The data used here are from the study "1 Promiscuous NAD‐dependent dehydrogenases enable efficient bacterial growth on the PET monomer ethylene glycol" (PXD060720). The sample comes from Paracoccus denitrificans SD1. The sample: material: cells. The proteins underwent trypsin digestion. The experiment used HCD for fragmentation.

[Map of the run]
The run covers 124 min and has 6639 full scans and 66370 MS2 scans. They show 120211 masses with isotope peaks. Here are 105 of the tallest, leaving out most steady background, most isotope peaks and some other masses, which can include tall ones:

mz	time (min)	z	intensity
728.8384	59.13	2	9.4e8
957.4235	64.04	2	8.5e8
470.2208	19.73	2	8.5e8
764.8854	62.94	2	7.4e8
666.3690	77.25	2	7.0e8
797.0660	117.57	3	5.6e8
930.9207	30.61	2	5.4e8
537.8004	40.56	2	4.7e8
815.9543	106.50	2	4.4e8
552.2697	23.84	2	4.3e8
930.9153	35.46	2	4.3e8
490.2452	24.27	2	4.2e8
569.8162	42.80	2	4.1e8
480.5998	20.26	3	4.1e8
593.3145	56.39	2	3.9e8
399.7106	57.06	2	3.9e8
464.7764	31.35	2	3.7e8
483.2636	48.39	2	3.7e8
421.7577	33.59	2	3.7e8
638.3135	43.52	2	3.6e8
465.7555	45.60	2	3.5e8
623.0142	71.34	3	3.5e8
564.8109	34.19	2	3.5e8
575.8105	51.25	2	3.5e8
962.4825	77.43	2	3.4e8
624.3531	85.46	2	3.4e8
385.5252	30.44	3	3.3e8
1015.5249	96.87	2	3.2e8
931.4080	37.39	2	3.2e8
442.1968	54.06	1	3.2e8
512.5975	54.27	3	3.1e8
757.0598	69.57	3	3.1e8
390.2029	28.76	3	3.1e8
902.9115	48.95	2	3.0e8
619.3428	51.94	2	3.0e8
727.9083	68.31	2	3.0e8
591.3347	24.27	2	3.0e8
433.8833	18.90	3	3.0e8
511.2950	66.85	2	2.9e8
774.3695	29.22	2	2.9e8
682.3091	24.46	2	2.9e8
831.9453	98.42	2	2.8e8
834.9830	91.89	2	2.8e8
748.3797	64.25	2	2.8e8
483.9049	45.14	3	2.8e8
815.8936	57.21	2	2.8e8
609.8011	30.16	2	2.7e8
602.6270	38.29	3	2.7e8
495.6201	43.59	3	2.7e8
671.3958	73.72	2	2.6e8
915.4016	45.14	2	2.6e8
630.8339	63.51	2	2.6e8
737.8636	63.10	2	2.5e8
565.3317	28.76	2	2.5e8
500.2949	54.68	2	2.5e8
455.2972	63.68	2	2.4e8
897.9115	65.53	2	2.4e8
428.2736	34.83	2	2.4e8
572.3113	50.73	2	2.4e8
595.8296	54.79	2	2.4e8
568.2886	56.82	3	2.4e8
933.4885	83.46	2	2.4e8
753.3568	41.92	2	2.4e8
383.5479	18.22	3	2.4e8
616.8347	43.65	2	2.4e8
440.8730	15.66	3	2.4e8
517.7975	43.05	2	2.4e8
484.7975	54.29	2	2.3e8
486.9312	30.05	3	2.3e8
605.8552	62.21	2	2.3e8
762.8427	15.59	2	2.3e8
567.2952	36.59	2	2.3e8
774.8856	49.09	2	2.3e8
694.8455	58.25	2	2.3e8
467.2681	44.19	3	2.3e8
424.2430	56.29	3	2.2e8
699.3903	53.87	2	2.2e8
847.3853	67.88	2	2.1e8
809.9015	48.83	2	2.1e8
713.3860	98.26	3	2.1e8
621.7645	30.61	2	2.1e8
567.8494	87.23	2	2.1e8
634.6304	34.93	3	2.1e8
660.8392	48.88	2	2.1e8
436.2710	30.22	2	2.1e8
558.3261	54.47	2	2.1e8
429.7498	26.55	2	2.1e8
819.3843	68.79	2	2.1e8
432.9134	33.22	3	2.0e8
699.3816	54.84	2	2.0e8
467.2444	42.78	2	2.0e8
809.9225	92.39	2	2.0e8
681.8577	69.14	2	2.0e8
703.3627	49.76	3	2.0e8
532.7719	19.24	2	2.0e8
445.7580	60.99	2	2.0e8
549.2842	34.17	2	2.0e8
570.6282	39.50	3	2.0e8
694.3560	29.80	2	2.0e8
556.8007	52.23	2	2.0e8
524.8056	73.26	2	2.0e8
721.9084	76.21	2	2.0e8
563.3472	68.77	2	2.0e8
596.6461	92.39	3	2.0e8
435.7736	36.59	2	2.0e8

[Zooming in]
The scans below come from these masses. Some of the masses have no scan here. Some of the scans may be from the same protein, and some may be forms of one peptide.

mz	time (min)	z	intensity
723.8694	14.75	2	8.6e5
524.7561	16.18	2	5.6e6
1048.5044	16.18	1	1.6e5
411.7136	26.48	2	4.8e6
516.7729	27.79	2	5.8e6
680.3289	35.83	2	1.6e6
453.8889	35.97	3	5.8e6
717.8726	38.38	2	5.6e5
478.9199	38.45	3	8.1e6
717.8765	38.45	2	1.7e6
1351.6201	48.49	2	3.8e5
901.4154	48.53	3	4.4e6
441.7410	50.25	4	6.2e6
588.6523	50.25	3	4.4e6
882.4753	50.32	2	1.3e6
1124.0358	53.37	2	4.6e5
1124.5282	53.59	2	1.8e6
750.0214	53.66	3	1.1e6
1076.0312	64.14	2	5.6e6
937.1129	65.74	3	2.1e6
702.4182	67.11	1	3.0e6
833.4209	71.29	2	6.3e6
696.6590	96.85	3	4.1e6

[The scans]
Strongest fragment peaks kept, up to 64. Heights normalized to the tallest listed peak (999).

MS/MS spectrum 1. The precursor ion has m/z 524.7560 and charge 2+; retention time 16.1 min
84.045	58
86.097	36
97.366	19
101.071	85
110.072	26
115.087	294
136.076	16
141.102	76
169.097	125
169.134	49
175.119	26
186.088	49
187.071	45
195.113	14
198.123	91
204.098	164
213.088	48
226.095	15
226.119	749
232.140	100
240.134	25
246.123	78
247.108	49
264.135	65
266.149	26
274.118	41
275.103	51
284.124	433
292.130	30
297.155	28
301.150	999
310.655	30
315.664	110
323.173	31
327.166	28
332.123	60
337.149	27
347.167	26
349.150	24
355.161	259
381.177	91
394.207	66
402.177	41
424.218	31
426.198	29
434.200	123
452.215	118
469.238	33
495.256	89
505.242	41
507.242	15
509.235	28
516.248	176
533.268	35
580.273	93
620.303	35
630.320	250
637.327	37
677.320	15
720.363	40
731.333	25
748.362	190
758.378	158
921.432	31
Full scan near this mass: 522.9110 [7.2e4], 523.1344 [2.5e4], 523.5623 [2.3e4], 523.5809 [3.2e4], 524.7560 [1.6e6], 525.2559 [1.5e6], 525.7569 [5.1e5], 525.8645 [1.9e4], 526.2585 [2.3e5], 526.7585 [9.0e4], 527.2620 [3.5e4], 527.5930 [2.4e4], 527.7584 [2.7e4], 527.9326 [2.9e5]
Top candidate: PAPDAAPQPQG
Match confidence: 99%
Assigned peaks: Imm-Q-NH3 = 84.05 | Imm-Q = 101.07 | a2 = 141.10 | b2 = 169.10 | y2-H2O = 186.09 | y2-NH3 = 187.07 | internal PQ-CO = 198.12 | y2 = 204.10 | internal PD = 213.09 | internal PQ = 226.12 | internal AAP = 240.13 | b3 = 266.15 | y3-NH3 = 284.12 | internal APQ = 297.16 | y3 = 301.15 | internal PQP = 323.17 | internal APDA = 355.16 | b4 = 381.18 | internal APQP = 394.21 | a5 = 424.22 | b5-H2O = 434.20 | b5 = 452.22 | b6-H2O = 505.24 | y5-NH3 = 509.24 | p-NH3++ = 516.25 | y6-NH3 = 580.27 | b7 = 620.30 | a8 = 720.36 | b8-NH3 = 731.33 | b8 = 748.36

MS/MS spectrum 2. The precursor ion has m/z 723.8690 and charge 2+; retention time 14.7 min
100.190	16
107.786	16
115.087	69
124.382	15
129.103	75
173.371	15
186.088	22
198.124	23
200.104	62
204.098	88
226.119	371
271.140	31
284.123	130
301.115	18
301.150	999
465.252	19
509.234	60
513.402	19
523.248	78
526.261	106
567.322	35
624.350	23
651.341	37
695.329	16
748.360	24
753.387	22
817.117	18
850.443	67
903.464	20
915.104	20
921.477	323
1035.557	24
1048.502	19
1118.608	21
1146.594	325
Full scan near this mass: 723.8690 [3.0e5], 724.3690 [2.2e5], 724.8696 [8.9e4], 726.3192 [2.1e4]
Compared with scan 1, this peptide measures about 398.23 Da heavier. The peaks in common include that scan's y2 and y3. Shifted by that mass: that scan's b2 to 567.32 (b7 here), b5 to 850.44 (b10 here), b8 to 1146.59 (b13 here).
Top candidate: AGAAKPAPDAAPQPQG
Match confidence: 99%
Assigned peaks: y2-H2O = 186.09 | internal PQ-CO = 198.12 | b3 = 200.10 | y2 = 204.10 | internal PQ = 226.12 | b4 = 271.14 | y3-NH3 = 284.12 | y3 = 301.15 | y5-NH3 = 509.23 | internal PAPDAA = 523.25 | y5 = 526.26 | b7 = 567.32 | b10 = 850.44 | b11-H2O = 903.46 | b11 = 921.48 | y11 = 1048.50 | b13 = 1146.59

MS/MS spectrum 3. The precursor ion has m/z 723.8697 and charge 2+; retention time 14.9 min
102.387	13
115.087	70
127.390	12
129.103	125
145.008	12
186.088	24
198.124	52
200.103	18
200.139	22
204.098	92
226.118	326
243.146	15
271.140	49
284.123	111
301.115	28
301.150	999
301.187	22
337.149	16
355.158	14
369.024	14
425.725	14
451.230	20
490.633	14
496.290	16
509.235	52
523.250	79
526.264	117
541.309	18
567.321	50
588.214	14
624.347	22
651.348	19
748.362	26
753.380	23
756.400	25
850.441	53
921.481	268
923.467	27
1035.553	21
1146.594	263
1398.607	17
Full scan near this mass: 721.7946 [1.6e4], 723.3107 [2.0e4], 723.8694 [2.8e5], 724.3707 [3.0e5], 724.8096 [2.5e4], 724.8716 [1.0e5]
Same precursor as scan 2 and at about the same time. The peaks in common include scan 2's b4, b7, b10, b11, b13, y2, y3 and y5.
Top candidate: AGAAKPAPDAAPQPQG
Match confidence: 99%
Assigned peaks: y2-H2O = 186.09 | internal PQ-CO = 198.12 | b3 = 200.10 | internal AK = 200.14 | y2 = 204.10 | internal PQ = 226.12 | a4 = 243.15 | b4 = 271.14 | y3-NH3 = 284.12 | y3 = 301.15 | b10++ = 425.73 | internal PQPQ = 451.23 | b6 = 496.29 | y5-NH3 = 509.24 | internal PAPDAA = 523.25 | y5 = 526.26 | b7 = 567.32 | b10 = 850.44 | b11 = 921.48 | b13 = 1146.59

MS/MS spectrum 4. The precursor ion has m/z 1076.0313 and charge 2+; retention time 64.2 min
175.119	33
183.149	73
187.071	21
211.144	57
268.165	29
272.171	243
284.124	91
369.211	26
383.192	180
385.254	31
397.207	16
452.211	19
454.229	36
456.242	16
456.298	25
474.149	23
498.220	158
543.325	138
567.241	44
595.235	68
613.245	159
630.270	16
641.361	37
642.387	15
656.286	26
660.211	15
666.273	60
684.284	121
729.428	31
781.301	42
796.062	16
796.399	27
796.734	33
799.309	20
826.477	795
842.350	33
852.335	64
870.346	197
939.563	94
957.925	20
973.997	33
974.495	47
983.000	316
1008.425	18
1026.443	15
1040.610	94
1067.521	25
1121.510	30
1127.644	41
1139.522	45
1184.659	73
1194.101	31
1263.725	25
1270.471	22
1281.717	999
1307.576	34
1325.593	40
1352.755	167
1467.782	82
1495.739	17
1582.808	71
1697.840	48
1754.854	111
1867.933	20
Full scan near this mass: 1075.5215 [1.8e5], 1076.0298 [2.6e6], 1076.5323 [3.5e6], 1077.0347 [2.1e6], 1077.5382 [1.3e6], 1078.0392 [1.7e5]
Top candidate: GEPLGDDDAPGSTIPSVSAIPR
Match confidence: 99%
Assigned peaks: y1 = 175.12 | internal PL-CO = 183.15 | b2 = 187.07 | internal PL = 211.14 | internal PLG = 268.17 | y2 = 272.17 | b3 = 284.12 | a4 = 369.21 | internal PLGD = 383.19 | y3 = 385.25 | b4 = 397.21 | b5 = 454.23 | internal PGSTI = 456.24 | y4 = 456.30 | internal PLGDD = 498.22 | y5 = 543.33 | internal PLGDDD = 613.25 | y13++ = 641.36 | y6 = 642.39 | a7 = 656.29 | b7-H2O = 666.27 | b7 = 684.28 | y7 = 729.43 | b8-H2O = 781.30 | b8 = 799.31 | y8 = 826.48 | a9 = 842.35 | b9-H2O = 852.34 | b9 = 870.35 | y9 = 939.56 | y20-H2O++ = 974.00 | y20-NH3++ = 974.50 | y20++ = 983.00 | y10 = 1040.61 | p-NH3++ = 1067.52 | y11 = 1127.64 | y12 = 1184.66 | y13 = 1281.72 | b14-H2O = 1307.58 | b14 = 1325.59 | y14 = 1352.76 | y15 = 1467.78 | y16 = 1582.81 | y17 = 1697.84 | y18 = 1754.85 | y19 = 1867.93

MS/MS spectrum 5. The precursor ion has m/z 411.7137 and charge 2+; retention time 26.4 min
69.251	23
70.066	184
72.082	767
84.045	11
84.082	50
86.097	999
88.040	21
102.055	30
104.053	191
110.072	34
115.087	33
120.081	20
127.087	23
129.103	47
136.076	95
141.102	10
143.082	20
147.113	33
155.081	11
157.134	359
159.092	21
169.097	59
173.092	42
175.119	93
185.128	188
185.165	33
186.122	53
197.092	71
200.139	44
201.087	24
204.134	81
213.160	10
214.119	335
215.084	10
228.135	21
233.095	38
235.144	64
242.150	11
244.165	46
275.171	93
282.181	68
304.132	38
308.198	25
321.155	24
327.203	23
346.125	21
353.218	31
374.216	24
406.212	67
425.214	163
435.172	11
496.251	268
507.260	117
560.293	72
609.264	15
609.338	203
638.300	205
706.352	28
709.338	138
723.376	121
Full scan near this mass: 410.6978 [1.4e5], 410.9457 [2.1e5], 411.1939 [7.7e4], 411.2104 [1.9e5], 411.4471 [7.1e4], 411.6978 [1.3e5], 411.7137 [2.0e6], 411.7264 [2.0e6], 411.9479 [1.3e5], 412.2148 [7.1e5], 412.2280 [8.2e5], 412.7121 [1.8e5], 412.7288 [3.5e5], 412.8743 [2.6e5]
Top candidate: LAMTMAGK
Match confidence: 99%
Assigned peaks: Imm-K-NH3 = 84.08 | Imm-L/I = 86.10 | Imm-M = 104.05 | y1-H2O = 129.10 | y1 = 147.11 | a2 = 157.13 | b2 = 185.13 | y2-H2O = 186.12 | y2 = 204.13 | internal MT-H2O = 215.08 | internal MT = 233.10 | y3 = 275.17 | internal AMT = 304.13 | y4 = 406.21 | internal AMTM = 435.17 | y5 = 507.26 | y6 = 638.30 | y7 = 709.34
Probably co-isolated: VNIASYR, charge 2, m/z 411.73; its peaks: y1 = 175.12 | b2 = 214.12 | b3 = 327.20 | y3 = 425.21 | y4 = 496.25 | y5 = 609.34 | y6 = 723.38

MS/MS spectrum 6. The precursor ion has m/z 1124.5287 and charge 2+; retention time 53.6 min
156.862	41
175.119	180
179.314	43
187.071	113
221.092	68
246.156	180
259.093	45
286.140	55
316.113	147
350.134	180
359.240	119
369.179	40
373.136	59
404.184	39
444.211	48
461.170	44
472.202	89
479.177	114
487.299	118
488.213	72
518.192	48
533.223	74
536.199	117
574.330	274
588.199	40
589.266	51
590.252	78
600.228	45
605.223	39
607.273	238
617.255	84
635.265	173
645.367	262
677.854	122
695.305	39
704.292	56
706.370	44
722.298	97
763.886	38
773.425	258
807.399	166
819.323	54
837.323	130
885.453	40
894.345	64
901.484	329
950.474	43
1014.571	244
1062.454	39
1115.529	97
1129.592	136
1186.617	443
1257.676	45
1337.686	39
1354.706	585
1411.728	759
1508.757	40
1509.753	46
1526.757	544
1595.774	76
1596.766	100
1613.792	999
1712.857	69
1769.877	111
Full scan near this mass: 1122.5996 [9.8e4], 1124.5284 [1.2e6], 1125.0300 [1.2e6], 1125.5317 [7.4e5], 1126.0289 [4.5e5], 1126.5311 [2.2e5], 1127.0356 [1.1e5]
Top candidate: YGEEGVSN(+0.98)GPAGDIQQASQLAR
Match confidence: 99%
Assigned peaks: y1 = 175.12 | internal GE = 187.07 | b2 = 221.09 | y2 = 246.16 | internal EE = 259.09 | internal EGV = 286.14 | internal GEE = 316.11 | b3 = 350.13 | y3 = 359.24 | internal GEEG = 373.14 | b4-H2O = 461.17 | b4 = 479.18 | y4 = 487.30 | b5-H2O = 518.19 | b5 = 536.20 | y5 = 574.33 | a6 = 607.27 | b6-H2O = 617.26 | b6 = 635.27 | y6 = 645.37 | y13++ = 677.85 | b7-H2O = 704.29 | y14++ = 706.37 | b7 = 722.30 | y15++ = 763.89 | y7 = 773.43 | y16++ = 807.40 | b8-H2O = 819.32 | b8 = 837.32 | b9 = 894.35 | y8 = 901.48 | y9 = 1014.57 | p-H2O++ = 1115.53 | y10 = 1129.59 | y11 = 1186.62 | y13-NH3 = 1337.69 | y13 = 1354.71 | y14 = 1411.73 | y15-H2O = 1508.76 | y15-H2O isotope = 1509.75 | y15 = 1526.76 | y16-H2O = 1595.77 | y16-NH3 = 1596.77 | y16 = 1613.79 | y17 = 1712.86 | y18 = 1769.88

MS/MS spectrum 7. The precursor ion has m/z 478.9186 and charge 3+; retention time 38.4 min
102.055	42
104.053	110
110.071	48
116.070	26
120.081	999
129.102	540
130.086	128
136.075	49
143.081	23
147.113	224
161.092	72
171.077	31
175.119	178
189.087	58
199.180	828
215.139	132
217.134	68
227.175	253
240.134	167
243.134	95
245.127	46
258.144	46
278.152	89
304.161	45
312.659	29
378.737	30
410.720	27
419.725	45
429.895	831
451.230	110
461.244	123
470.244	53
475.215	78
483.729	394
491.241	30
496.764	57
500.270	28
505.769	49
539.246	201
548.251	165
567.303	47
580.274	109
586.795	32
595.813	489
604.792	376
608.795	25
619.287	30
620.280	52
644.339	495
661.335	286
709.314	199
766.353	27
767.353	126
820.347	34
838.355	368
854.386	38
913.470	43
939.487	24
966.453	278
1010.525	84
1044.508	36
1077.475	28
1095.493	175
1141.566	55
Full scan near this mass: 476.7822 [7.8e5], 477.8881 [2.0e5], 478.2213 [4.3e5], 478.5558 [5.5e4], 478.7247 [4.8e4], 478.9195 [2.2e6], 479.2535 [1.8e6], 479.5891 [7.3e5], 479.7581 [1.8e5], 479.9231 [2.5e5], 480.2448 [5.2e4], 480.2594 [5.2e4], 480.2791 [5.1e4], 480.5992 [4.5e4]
Top candidate: ILIEKEEEFER
Match confidence: 99%
Assigned peaks: Imm-E = 102.06 | Imm-F = 120.08 | y1 = 175.12 | a2 = 199.18 | internal IE-CO = 215.14 | b2 = 227.18 | internal EK-H2O = 240.13 | internal IE = 243.13 | internal EK = 258.14 | y2 = 304.16 | y3 = 451.23 | y7-NH3++ = 475.22 | y7++ = 483.73 | internal IEKE = 500.27 | y8-H2O++ = 539.25 | y8++ = 548.25 | y4 = 580.27 | y9++ = 604.79 | y10++ = 661.34 | y5 = 709.31 | y6-H2O = 820.35 | y6 = 838.36 | y7 = 966.45 | y8-H2O = 1077.48 | y8 = 1095.49

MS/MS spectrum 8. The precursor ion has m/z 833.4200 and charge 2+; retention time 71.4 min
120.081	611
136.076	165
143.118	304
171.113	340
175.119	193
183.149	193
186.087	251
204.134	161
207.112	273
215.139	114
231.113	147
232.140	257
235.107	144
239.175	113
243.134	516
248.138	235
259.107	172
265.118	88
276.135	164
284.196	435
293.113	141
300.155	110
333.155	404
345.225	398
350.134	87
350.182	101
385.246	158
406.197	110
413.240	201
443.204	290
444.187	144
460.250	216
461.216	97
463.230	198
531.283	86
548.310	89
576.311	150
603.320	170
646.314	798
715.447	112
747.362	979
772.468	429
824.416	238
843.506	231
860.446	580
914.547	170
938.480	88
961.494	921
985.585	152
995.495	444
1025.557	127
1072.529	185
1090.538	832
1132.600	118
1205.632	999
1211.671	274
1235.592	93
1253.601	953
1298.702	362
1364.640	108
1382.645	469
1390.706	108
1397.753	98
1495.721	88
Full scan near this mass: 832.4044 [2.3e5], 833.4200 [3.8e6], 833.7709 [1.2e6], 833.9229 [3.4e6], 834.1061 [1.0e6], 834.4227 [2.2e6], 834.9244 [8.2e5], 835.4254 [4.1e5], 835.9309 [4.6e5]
Top candidate: GLLEYETLTGEDIGR
Match confidence: 99%
Assigned peaks: Imm-Y = 136.08 | a2 = 143.12 | b2 = 171.11 | y1 = 175.12 | internal TL = 215.14 | y2 = 232.14 | internal LE = 243.13 | internal EY-CO = 265.12 | b3 = 284.20 | internal EY = 293.11 | y3 = 345.23 | a4 = 385.25 | internal LEY = 406.20 | b4 = 413.24 | y4 = 460.25 | y6 = 646.31 | y7 = 747.36 | p-H2O++ = 824.42 | y8 = 860.45 | y9 = 961.49 | y10-H2O = 1072.53 | y10 = 1090.54 | y11-H2O = 1235.59 | y11 = 1253.60 | y12-H2O = 1364.64 | y12 = 1382.65 | y13 = 1495.72

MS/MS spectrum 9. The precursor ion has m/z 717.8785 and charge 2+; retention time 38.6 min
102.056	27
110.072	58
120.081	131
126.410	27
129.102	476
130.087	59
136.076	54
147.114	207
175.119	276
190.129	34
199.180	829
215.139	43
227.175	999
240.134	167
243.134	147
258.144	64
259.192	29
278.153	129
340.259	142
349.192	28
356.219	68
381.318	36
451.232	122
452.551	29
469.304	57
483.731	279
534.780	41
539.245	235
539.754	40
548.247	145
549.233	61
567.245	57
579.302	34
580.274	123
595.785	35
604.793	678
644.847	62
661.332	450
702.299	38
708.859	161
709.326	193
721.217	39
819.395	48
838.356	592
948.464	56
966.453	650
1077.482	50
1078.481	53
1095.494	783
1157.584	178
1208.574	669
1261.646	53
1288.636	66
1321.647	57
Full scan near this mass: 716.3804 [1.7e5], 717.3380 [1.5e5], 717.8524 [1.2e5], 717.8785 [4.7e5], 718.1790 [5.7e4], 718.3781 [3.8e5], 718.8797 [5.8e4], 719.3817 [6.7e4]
Same neutral mass as scan 7, in a different charge state and at about the same time. The peaks in common include scan 7's y4, y6, y7, y7++, y8, y8++, y9++ and y10++.
Top candidate: ILIEKEEEFER
Match confidence: 99%
Assigned peaks: Imm-E = 102.06 | Imm-F = 120.08 | y1 = 175.12 | a2 = 199.18 | internal IE-CO = 215.14 | b2 = 227.18 | internal EK-H2O = 240.13 | internal IE = 243.13 | internal EK = 258.14 | b3 = 340.26 | internal LIE = 356.22 | y3 = 451.23 | b4 = 469.30 | y7++ = 483.73 | y8-H2O++ = 539.25 | y8++ = 548.25 | y4 = 580.27 | y9-H2O++ = 595.79 | y9++ = 604.79 | y10++ = 661.33 | y6 = 838.36 | y7 = 966.45 | y8-H2O = 1077.48 | y8-NH3 = 1078.48 | y8 = 1095.49 | y9 = 1208.57

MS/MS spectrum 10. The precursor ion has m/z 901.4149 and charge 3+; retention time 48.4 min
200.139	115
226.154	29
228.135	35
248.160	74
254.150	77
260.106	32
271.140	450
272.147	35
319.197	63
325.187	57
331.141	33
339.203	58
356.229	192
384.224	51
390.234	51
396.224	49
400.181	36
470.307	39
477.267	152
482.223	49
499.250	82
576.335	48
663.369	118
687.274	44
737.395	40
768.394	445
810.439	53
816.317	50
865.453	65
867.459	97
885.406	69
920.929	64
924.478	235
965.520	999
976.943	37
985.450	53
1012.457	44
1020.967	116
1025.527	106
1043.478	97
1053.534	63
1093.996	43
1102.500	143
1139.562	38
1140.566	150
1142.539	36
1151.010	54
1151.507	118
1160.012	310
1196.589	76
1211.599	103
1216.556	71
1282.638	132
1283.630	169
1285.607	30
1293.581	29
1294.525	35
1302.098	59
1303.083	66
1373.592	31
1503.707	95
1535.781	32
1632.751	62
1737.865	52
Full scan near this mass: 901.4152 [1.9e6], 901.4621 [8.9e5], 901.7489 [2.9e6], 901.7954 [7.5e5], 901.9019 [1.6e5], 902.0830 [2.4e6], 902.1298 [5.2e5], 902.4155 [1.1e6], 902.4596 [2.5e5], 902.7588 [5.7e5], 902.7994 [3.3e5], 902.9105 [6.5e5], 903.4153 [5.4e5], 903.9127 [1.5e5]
Top candidate: VGNIDYAEAHEGYSGNTGGFSVSAATK
Match confidence: 99%
Assigned peaks: internal NI-CO = 200.14 | internal NI = 228.14 | y2 = 248.16 | b3 = 271.14 | y3 = 319.20 | a4 = 356.23 | b4 = 384.22 | y4 = 390.23 | internal GNID = 400.18 | y5 = 477.27 | b5-NH3 = 482.22 | b5 = 499.25 | y6 = 576.34 | y7 = 663.37 | y8 = 810.44 | y9 = 867.46 | y18++ = 885.41 | y19++ = 920.93 | y10 = 924.48 | y20-NH3++ = 976.94 | y20++ = 985.45 | y21-NH3++ = 1012.46 | y21++ = 1020.97 | y11 = 1025.53 | y22-NH3++ = 1094.00 | y22++ = 1102.50 | y12 = 1139.56 | y23-H2O++ = 1151.01 | y23-NH3++ = 1151.51 | y23++ = 1160.01 | y13 = 1196.59 | y24++ = 1216.56 | y14 = 1283.63 | y26-NH3++ = 1293.58 | y26++ = 1302.10 | y16 = 1503.71 | y17 = 1632.75

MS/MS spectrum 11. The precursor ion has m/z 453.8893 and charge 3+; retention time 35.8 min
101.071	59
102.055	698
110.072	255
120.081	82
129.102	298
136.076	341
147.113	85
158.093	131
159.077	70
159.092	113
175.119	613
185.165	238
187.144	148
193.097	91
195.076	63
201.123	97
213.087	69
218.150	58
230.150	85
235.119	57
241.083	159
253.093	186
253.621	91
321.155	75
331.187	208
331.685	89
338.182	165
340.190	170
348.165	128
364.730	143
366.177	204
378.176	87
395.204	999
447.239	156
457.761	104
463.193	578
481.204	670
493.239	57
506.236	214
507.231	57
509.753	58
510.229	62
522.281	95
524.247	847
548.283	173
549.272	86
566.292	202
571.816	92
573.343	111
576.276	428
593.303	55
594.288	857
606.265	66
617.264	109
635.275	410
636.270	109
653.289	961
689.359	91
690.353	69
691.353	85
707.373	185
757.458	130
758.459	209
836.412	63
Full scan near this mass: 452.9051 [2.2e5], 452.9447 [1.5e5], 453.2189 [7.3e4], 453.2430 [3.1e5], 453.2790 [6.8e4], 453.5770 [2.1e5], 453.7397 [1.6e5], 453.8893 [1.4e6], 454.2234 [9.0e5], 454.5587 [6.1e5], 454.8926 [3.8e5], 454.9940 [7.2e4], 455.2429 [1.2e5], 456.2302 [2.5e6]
Top candidate: EVHDLIEEGYR
Match confidence: 99%
Assigned peaks: a1 = 102.06 | Imm-H = 110.07 | Imm-Y = 136.08 | y1-NH3 = 158.09 | y1 = 175.12 | a2 = 201.12 | internal HD = 253.09 | y4-H2O++ = 253.62 | y2-NH3 = 321.16 | y2 = 338.18 | b3-H2O = 348.17 | b3 = 366.18 | y3-NH3 = 378.18 | y3 = 395.20 | b4-H2O = 463.19 | b4 = 481.20 | y4-H2O = 506.24 | y4 = 524.25 | a5 = 566.29 | b5-H2O = 576.28 | b5 = 594.29 | y5-H2O = 635.28 | y5 = 653.29 | b6-H2O = 689.36 | b6 = 707.37 | b7 = 836.41

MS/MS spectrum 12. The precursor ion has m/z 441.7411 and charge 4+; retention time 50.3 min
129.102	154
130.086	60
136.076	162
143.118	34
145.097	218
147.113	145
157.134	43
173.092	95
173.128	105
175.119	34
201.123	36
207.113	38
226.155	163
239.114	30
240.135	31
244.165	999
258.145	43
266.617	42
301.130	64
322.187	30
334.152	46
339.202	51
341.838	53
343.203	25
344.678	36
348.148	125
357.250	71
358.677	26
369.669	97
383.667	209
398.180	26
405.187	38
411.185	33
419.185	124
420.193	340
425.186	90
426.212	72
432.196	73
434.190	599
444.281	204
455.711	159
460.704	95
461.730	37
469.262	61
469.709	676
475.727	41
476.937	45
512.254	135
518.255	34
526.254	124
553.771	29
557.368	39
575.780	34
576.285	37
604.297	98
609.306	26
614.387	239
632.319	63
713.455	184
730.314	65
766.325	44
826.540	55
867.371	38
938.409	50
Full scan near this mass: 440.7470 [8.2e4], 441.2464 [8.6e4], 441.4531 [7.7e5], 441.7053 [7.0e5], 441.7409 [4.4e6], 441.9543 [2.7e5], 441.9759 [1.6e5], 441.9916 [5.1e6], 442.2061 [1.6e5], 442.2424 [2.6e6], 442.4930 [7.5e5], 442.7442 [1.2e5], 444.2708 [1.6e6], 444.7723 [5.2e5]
Top candidate: TAYHEAGHAIVGLSLPK
Match confidence: 99%
Assigned peaks: y1-H2O = 129.10 | y1-NH3 = 130.09 | Imm-Y = 136.08 | a2 = 145.10 | y1 = 147.11 | b2 = 173.09 | internal LS-CO = 173.13 | internal LS = 201.12 | y2-H2O = 226.16 | internal GLS-H2O = 240.14 | y2 = 244.17 | internal GLS = 258.15 | internal YH = 301.13 | internal HAI = 322.19 | y3 = 357.25 | b8-H2O++ = 425.19 | b8++ = 434.19 | y4 = 444.28 | b9-H2O++ = 460.70 | b9++ = 469.71 | y14+++ = 476.94 | b10++ = 526.25 | y5 = 557.37 | b11++ = 575.78 | b11++ isotope = 576.29 | b12++ = 604.30 | y6 = 614.39 | y7 = 713.46 | b7 = 730.31 | y8 = 826.54 | b8 = 867.37 | b9 = 938.41

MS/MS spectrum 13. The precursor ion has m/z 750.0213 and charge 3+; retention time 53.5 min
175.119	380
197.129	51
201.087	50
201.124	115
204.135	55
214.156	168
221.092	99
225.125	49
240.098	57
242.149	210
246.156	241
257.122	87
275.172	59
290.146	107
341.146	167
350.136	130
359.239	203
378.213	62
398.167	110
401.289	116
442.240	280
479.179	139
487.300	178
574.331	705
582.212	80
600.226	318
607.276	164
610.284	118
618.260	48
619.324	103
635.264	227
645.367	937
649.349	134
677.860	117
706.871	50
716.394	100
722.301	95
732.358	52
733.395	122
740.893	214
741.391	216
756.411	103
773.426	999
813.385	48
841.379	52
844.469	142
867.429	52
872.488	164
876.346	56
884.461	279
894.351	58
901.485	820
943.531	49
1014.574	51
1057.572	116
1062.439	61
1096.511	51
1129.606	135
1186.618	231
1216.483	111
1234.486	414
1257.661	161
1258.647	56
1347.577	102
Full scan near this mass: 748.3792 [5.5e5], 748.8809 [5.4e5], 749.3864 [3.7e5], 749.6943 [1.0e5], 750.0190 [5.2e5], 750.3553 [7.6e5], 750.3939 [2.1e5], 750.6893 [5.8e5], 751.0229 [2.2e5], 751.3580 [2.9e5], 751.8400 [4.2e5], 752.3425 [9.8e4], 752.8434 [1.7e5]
The same neutral mass as scan 6, at another charge and at about the same time. The peaks in common include scan 6's y5, y6, y7, y8, y9, y10, y11 and y13++.
Top candidate: YGEEGVSN(+0.98)GPAGDIQQASQLAR
Match confidence: 95%
Assigned peaks: y1 = 175.12 | internal IQ-CO = 214.16 | b2 = 221.09 | internal IQ = 242.15 | y2 = 246.16 | internal N(+0.98)GPA = 341.15 | b3 = 350.14 | y3 = 359.24 | y7-H2O++ = 378.21 | y8-H2O++ = 442.24 | b4 = 479.18 | y4 = 487.30 | y5 = 574.33 | a6 = 607.28 | b6 = 635.26 | y6 = 645.37 | y13++ = 677.86 | b7 = 722.30 | y7-NH3 = 756.41 | y7 = 773.43 | b9-H2O = 876.35 | y8-NH3 = 884.46 | b9 = 894.35 | y8 = 901.49 | y9 = 1014.57 | b11 = 1062.44 | y10 = 1129.61 | y11 = 1186.62 | b13-H2O = 1216.48 | b13 = 1234.49 | y12 = 1257.66 | b14 = 1347.58

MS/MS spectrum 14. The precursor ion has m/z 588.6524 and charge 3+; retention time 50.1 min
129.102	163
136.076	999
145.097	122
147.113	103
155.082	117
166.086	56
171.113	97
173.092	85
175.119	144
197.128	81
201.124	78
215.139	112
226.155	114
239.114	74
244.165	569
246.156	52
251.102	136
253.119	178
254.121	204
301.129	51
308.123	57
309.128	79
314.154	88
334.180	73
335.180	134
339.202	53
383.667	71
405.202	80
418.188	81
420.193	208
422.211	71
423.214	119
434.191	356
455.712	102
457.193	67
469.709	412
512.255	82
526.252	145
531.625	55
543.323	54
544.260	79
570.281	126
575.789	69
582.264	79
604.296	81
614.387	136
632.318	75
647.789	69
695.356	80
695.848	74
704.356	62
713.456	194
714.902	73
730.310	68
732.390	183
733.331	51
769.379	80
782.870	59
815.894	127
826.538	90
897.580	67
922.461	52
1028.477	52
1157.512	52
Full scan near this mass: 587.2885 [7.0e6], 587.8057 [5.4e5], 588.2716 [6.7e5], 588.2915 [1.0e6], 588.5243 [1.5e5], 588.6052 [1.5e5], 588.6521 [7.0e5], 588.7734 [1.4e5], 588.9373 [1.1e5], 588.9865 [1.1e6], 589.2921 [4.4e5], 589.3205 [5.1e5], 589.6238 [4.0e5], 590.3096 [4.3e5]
Same neutral mass as scan 12, in a different charge state and at about the same time. Recurring here: scan 12's b10++, b11++, b12++, y1, y2, y6, y7 and y8.
Top candidate: TAYHEAGHAIVGLSLPK
Match confidence: 99%
Assigned peaks: y1-H2O = 129.10 | Imm-Y = 136.08 | a2 = 145.10 | y1 = 147.11 | b2-H2O = 155.08 | internal GL = 171.11 | b2 = 173.09 | internal LS = 201.12 | y2-H2O = 226.16 | y2 = 244.17 | internal YH = 301.13 | b8++ = 434.19 | b9++ = 469.71 | b10++ = 526.25 | b11++ = 575.79 | b12++ = 604.30 | y6 = 614.39 | b14-H2O++ = 695.36 | b14++ = 704.36 | y7 = 713.46 | y14++ = 714.90 | b7 = 730.31 | y8 = 826.54 | y9 = 897.58

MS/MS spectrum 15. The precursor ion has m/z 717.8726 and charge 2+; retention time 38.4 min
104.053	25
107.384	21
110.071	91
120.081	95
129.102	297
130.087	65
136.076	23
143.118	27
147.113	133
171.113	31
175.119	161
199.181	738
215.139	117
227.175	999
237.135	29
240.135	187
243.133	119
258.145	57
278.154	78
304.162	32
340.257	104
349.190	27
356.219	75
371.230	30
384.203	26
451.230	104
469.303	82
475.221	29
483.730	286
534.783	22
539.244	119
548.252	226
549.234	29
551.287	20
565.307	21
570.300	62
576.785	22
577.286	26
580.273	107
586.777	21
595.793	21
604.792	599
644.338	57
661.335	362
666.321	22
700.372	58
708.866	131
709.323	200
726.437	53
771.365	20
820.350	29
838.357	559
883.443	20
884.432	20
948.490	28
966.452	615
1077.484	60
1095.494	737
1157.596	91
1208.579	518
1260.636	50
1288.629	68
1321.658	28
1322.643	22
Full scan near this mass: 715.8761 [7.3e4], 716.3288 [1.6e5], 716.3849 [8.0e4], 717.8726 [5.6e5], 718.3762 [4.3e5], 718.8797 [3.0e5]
The same neutral mass as scan 7, at another charge and at about the same time. The peaks in common include scan 7's y4, y6, y7, y7++, y8, y8++, y9++ and y10++.
Top candidate: ILIEKEEEFER
Match confidence: 90%
Assigned peaks: Imm-F = 120.08 | y1 = 175.12 | a2 = 199.18 | internal IE-CO = 215.14 | b2 = 227.18 | internal EK-H2O = 240.14 | internal IE = 243.13 | internal EK = 258.15 | y2 = 304.16 | b3 = 340.26 | internal LIE = 356.22 | internal IEK = 371.23 | y3 = 451.23 | b4 = 469.30 | y7-NH3++ = 475.22 | y7++ = 483.73 | y8-H2O++ = 539.24 | y8++ = 548.25 | y4 = 580.27 | y9-H2O++ = 595.79 | y9++ = 604.79 | y10++ = 661.34 | p-H2O++ = 708.87 | b6 = 726.44 | y6-H2O = 820.35 | y6 = 838.36 | y7 = 966.45 | y8-H2O = 1077.48 | y8 = 1095.49 | y9 = 1208.58 | b10 = 1260.64 | y10 = 1321.66

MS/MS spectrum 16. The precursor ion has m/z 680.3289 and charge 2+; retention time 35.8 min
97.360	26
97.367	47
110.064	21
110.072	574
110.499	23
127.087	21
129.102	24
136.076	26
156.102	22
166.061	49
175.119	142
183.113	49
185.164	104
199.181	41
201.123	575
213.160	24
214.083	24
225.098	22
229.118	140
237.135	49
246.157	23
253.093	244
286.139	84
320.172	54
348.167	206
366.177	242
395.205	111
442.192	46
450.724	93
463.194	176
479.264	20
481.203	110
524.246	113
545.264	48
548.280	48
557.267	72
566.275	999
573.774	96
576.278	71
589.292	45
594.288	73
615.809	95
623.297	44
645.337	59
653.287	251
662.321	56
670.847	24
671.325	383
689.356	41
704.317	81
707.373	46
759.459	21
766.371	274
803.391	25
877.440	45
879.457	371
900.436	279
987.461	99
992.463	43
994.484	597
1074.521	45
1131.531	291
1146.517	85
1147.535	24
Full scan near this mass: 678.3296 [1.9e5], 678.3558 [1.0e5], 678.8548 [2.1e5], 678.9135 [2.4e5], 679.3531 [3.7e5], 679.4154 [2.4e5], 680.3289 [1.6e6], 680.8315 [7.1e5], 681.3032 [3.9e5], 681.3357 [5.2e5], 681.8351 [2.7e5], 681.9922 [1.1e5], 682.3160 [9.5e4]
The same neutral mass as scan 11, at another charge and at about the same time. The peaks in common include scan 11's b3, b4, b5, b6, y1, y3, y4 and y5.
Top candidate: EVHDLIEEGYR
Match confidence: 99%
Assigned peaks: Imm-H = 110.07 | Imm-Y = 136.08 | y1 = 175.12 | a2 = 201.12 | internal HD-CO = 225.10 | b2 = 229.12 | internal VH = 237.14 | internal HD = 253.09 | y2-H2O = 320.17 | b3-H2O = 348.17 | b3 = 366.18 | y3 = 395.21 | b4-H2O = 463.19 | internal HDLI = 479.26 | b4 = 481.20 | y4 = 524.25 | y9-H2O++ = 557.27 | y9++ = 566.28 | b5-H2O = 576.28 | b5 = 594.29 | y10++ = 615.81 | y5 = 653.29 | p-H2O++ = 671.33 | b6-H2O = 689.36 | b6 = 707.37 | y6 = 766.37 | y7 = 879.46 | y8 = 994.48
Probably co-isolated: DIGSSPVDDDIAR, charge 2, m/z 680.32; its peaks: y2 = 246.16 | b3 = 286.14 | y5 = 589.29 | y6 = 704.32 | y7 = 803.39 | y8 = 900.44 | y11 = 1131.53

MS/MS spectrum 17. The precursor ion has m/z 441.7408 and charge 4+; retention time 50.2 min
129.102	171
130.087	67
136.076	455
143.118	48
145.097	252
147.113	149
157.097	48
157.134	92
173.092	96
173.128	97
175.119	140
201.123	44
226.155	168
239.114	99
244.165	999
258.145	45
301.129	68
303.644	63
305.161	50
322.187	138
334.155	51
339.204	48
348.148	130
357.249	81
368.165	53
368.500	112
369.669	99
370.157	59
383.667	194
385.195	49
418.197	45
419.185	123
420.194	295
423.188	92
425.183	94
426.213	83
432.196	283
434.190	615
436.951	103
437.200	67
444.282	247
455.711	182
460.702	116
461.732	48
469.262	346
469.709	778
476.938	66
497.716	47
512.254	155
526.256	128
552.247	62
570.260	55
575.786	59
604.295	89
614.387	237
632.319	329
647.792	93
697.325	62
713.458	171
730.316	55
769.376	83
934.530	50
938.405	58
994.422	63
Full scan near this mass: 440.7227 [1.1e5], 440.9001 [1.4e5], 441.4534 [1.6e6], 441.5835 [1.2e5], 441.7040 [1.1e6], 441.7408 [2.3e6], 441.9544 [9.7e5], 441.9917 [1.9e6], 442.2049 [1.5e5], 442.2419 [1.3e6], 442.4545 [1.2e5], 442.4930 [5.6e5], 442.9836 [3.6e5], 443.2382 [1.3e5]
The same precursor as scan 12 and at about the same time. Recurring here: that scan's b12++, y1, y2, y3, y4, y6, y7 and y14+++.
Top candidate: TAYHEAGHAIVGLSLPK
Match confidence: 99%
Assigned peaks: y1-H2O = 129.10 | y1-NH3 = 130.09 | Imm-Y = 136.08 | a2 = 145.10 | y1 = 147.11 | internal VG = 157.10 | b2 = 173.09 | internal LS-CO = 173.13 | internal LS = 201.12 | y2-H2O = 226.16 | y2 = 244.17 | internal GLS = 258.15 | internal YH = 301.13 | internal HAI = 322.19 | y3 = 357.25 | b8-H2O++ = 425.18 | b8++ = 434.19 | y4 = 444.28 | b9-H2O++ = 460.70 | b9++ = 469.71 | y14+++ = 476.94 | b10++ = 526.26 | b11++ = 575.79 | b12++ = 604.30 | y6 = 614.39 | y7 = 713.46 | b7 = 730.32 | b9 = 938.41

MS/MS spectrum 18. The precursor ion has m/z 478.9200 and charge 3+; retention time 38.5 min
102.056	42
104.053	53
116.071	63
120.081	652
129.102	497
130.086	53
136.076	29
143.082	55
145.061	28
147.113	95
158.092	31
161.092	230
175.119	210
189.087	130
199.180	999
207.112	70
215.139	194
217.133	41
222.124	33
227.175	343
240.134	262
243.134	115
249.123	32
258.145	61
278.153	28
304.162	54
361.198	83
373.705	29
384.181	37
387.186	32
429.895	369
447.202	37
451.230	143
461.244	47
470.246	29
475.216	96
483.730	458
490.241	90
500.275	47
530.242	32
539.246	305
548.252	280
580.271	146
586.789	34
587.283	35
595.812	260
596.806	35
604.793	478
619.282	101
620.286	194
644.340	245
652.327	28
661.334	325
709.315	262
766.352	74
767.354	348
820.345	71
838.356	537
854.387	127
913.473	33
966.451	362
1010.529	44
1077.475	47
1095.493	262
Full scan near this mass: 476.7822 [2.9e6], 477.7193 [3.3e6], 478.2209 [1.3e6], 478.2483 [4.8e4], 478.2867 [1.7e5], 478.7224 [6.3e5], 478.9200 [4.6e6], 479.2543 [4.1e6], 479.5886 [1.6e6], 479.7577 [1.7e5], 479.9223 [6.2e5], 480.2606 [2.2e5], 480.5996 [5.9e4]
Same precursor as scan 7 and at about the same time. The peaks in common include scan 7's y5, y6, y7, y7++, y8, y8++, y9++ and y10++.
Top candidate: ILIEKEEEFER
Match confidence: 99%
Assigned peaks: Imm-E = 102.06 | Imm-F = 120.08 | y1-NH3 = 158.09 | y1 = 175.12 | a2 = 199.18 | internal IE-CO = 215.14 | b2 = 227.18 | internal EK-H2O = 240.13 | internal IE = 243.13 | internal EK = 258.15 | y2 = 304.16 | internal EKE = 387.19 | y3 = 451.23 | y7-NH3++ = 475.22 | y7++ = 483.73 | internal IEKE = 500.28 | y8-H2O++ = 539.25 | y8++ = 548.25 | y4 = 580.27 | y9++ = 604.79 | y10-H2O++ = 652.33 | y10++ = 661.33 | y5 = 709.32 | y6-H2O = 820.35 | y6 = 838.36 | y7 = 966.45 | y8-H2O = 1077.48 | y8 = 1095.49

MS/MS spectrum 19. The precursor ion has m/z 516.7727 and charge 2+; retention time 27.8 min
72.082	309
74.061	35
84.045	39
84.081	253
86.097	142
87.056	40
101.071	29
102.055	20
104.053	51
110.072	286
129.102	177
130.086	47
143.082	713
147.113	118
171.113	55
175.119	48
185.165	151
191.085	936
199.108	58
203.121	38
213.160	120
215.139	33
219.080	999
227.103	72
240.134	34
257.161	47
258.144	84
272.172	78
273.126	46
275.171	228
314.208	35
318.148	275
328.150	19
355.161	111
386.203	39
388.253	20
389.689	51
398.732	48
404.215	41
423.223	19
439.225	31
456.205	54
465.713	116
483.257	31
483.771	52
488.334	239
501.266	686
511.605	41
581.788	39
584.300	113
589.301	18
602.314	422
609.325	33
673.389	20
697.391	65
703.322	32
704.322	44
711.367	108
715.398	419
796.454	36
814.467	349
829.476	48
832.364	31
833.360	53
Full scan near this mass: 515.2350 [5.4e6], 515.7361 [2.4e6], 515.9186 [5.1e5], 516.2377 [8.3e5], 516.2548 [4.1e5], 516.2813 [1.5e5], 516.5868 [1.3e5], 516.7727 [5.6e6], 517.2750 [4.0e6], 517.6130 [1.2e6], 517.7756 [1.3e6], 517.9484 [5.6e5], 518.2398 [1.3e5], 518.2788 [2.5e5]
Top candidate: SMVLTPEQK
Match confidence: 99%
Assigned peaks: Imm-V = 72.08 | Imm-T = 74.06 | Imm-E-H2O = 84.05 | Imm-K-NH3 = 84.08 | Imm-L/I = 86.10 | Imm-Q = 101.07 | Imm-E = 102.06 | Imm-M = 104.05 | y1-H2O = 129.10 | y1-NH3 = 130.09 | y1 = 147.11 | internal TP-CO = 171.11 | internal VL-CO = 185.17 | a2 = 191.09 | internal TP = 199.11 | internal VL = 213.16 | internal LT = 215.14 | b2 = 219.08 | internal PE = 227.10 | y2-H2O = 257.16 | y2-NH3 = 258.14 | y2 = 275.17 | internal VLT = 314.21 | b3 = 318.15 | internal TPE = 328.15 | internal PEQ = 355.16 | y3-H2O = 386.20 | y7-H2O++ = 398.73 | y3 = 404.22 | y4-H2O = 483.26 | y4 = 501.27 | y5-H2O = 584.30 | y5 = 602.31 | y6-H2O = 697.39 | y6 = 715.40 | y7-H2O = 796.45 | y7 = 814.47

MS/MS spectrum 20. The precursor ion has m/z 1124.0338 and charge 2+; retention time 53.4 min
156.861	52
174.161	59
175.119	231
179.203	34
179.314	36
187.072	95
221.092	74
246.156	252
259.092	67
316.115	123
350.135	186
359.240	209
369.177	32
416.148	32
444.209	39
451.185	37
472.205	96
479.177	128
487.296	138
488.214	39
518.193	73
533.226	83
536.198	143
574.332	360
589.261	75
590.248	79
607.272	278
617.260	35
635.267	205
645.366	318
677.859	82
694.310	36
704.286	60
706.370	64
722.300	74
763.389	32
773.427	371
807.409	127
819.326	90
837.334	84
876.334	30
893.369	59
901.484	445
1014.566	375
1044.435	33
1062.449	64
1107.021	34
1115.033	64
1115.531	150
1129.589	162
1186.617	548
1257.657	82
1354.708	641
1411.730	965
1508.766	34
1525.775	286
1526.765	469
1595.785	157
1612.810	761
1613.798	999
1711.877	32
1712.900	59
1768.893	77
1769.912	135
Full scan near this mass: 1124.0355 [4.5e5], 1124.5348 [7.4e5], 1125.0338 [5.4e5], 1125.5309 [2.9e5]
Relative to scan 13, the neutral mass is about 0.99 Da lighter. Shared peaks include scan 13's y6, y7, y8, y9, y10, y11, y12 and y13++. Moved by the same mass: that scan's b9 to 893.37.
Top candidate: YGEEGVSNGPAGDIQQASQLAR
Match confidence: 99%
Assigned peaks: y1 = 175.12 | internal GE = 187.07 | b2 = 221.09 | y2 = 246.16 | internal EE = 259.09 | internal GEE = 316.12 | b3 = 350.14 | y3 = 359.24 | a4 = 451.19 | b4 = 479.18 | y4 = 487.30 | b5-H2O = 518.19 | b5 = 536.20 | y5 = 574.33 | a6 = 607.27 | b6-H2O = 617.26 | b6 = 635.27 | y6 = 645.37 | y13++ = 677.86 | b7-H2O = 704.29 | y14++ = 706.37 | b7 = 722.30 | y15++ = 763.39 | y7 = 773.43 | b9-NH3 = 876.33 | b9 = 893.37 | y8 = 901.48 | y9 = 1014.57 | b11-NH3 = 1044.44 | p-H2O++ = 1115.03 | p-NH3++ = 1115.53 | y10 = 1129.59 | y11 = 1186.62 | y12 = 1257.66 | y13 = 1354.71 | y14 = 1411.73 | y15 = 1525.78 | y16-NH3 = 1595.79 | y16 = 1612.81 | y17 = 1711.88 | y18 = 1768.89

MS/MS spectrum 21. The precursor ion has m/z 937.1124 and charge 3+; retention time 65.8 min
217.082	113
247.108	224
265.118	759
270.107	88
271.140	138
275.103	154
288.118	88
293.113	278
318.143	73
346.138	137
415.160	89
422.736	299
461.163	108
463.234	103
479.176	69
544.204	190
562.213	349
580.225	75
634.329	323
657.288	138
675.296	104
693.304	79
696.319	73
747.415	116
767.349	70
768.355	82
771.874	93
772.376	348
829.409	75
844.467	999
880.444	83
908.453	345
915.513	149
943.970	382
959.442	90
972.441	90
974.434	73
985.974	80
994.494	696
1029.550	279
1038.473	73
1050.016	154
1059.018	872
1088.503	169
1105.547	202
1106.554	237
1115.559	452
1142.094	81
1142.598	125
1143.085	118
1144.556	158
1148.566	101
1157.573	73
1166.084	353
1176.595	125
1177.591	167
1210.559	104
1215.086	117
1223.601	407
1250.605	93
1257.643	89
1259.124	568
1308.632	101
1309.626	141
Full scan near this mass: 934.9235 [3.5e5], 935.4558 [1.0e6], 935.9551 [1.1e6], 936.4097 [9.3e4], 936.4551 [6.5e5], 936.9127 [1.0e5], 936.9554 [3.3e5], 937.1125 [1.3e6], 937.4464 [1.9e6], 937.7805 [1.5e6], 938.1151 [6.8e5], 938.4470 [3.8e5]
Top candidate: unidentified

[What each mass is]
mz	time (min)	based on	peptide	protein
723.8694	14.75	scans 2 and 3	AGAAKPAPDAAPQPQG	ftsH
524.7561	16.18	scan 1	PAPDAAPQPQG	ftsH
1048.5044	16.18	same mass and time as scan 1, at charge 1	PAPDAAPQPQG	ftsH
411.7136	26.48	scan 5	LAMTMAGK	ftsH
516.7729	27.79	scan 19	SMVLTPEQK	ftsH
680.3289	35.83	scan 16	EVHDLIEEGYR	ftsH
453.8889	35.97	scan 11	EVHDLIEEGYR	ftsH
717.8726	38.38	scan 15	ILIEKEEEFER	ftsH
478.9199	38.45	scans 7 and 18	ILIEKEEEFER	ftsH
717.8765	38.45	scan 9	ILIEKEEEFER	ftsH
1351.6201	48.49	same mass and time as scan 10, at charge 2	VGNIDYAEAHEGYSGNTGGFSVSAATK	ftsH
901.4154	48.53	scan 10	VGNIDYAEAHEGYSGNTGGFSVSAATK	ftsH
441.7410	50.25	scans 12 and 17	TAYHEAGHAIVGLSLPK	ftsH
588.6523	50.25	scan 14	TAYHEAGHAIVGLSLPK	ftsH
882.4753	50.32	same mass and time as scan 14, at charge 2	TAYHEAGHAIVGLSLPK	ftsH
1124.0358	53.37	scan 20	YGEEGVSNGPAGDIQQASQLAR	ftsH
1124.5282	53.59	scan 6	YGEEGVSN(+0.98)GPAGDIQQASQLAR	ftsH
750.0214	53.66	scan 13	YGEEGVSN(+0.98)GPAGDIQQASQLAR	ftsH
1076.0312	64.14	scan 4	GEPLGDDDAPGSTIPSVSAIPR	ftsH
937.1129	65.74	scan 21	no label	-
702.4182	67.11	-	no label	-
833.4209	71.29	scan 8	GLLEYETLTGEDIGR	ftsH
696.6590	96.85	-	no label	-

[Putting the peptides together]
- Scans 1, 2, 3, 4, 5, 6, 7, 8, 9, 10, 11, 12, 13, 14, 15, 16, 17, 18, 19 and 20: 11 peptides of ATP-dependent zinc metalloprotease FtsH (ftsH, A1AZV8). These scans cover residues 402-410, 413-429, 468-475, 482-503, 515-541, 547-557, 562-572, 576-590 and 594-631 of its 631 residues.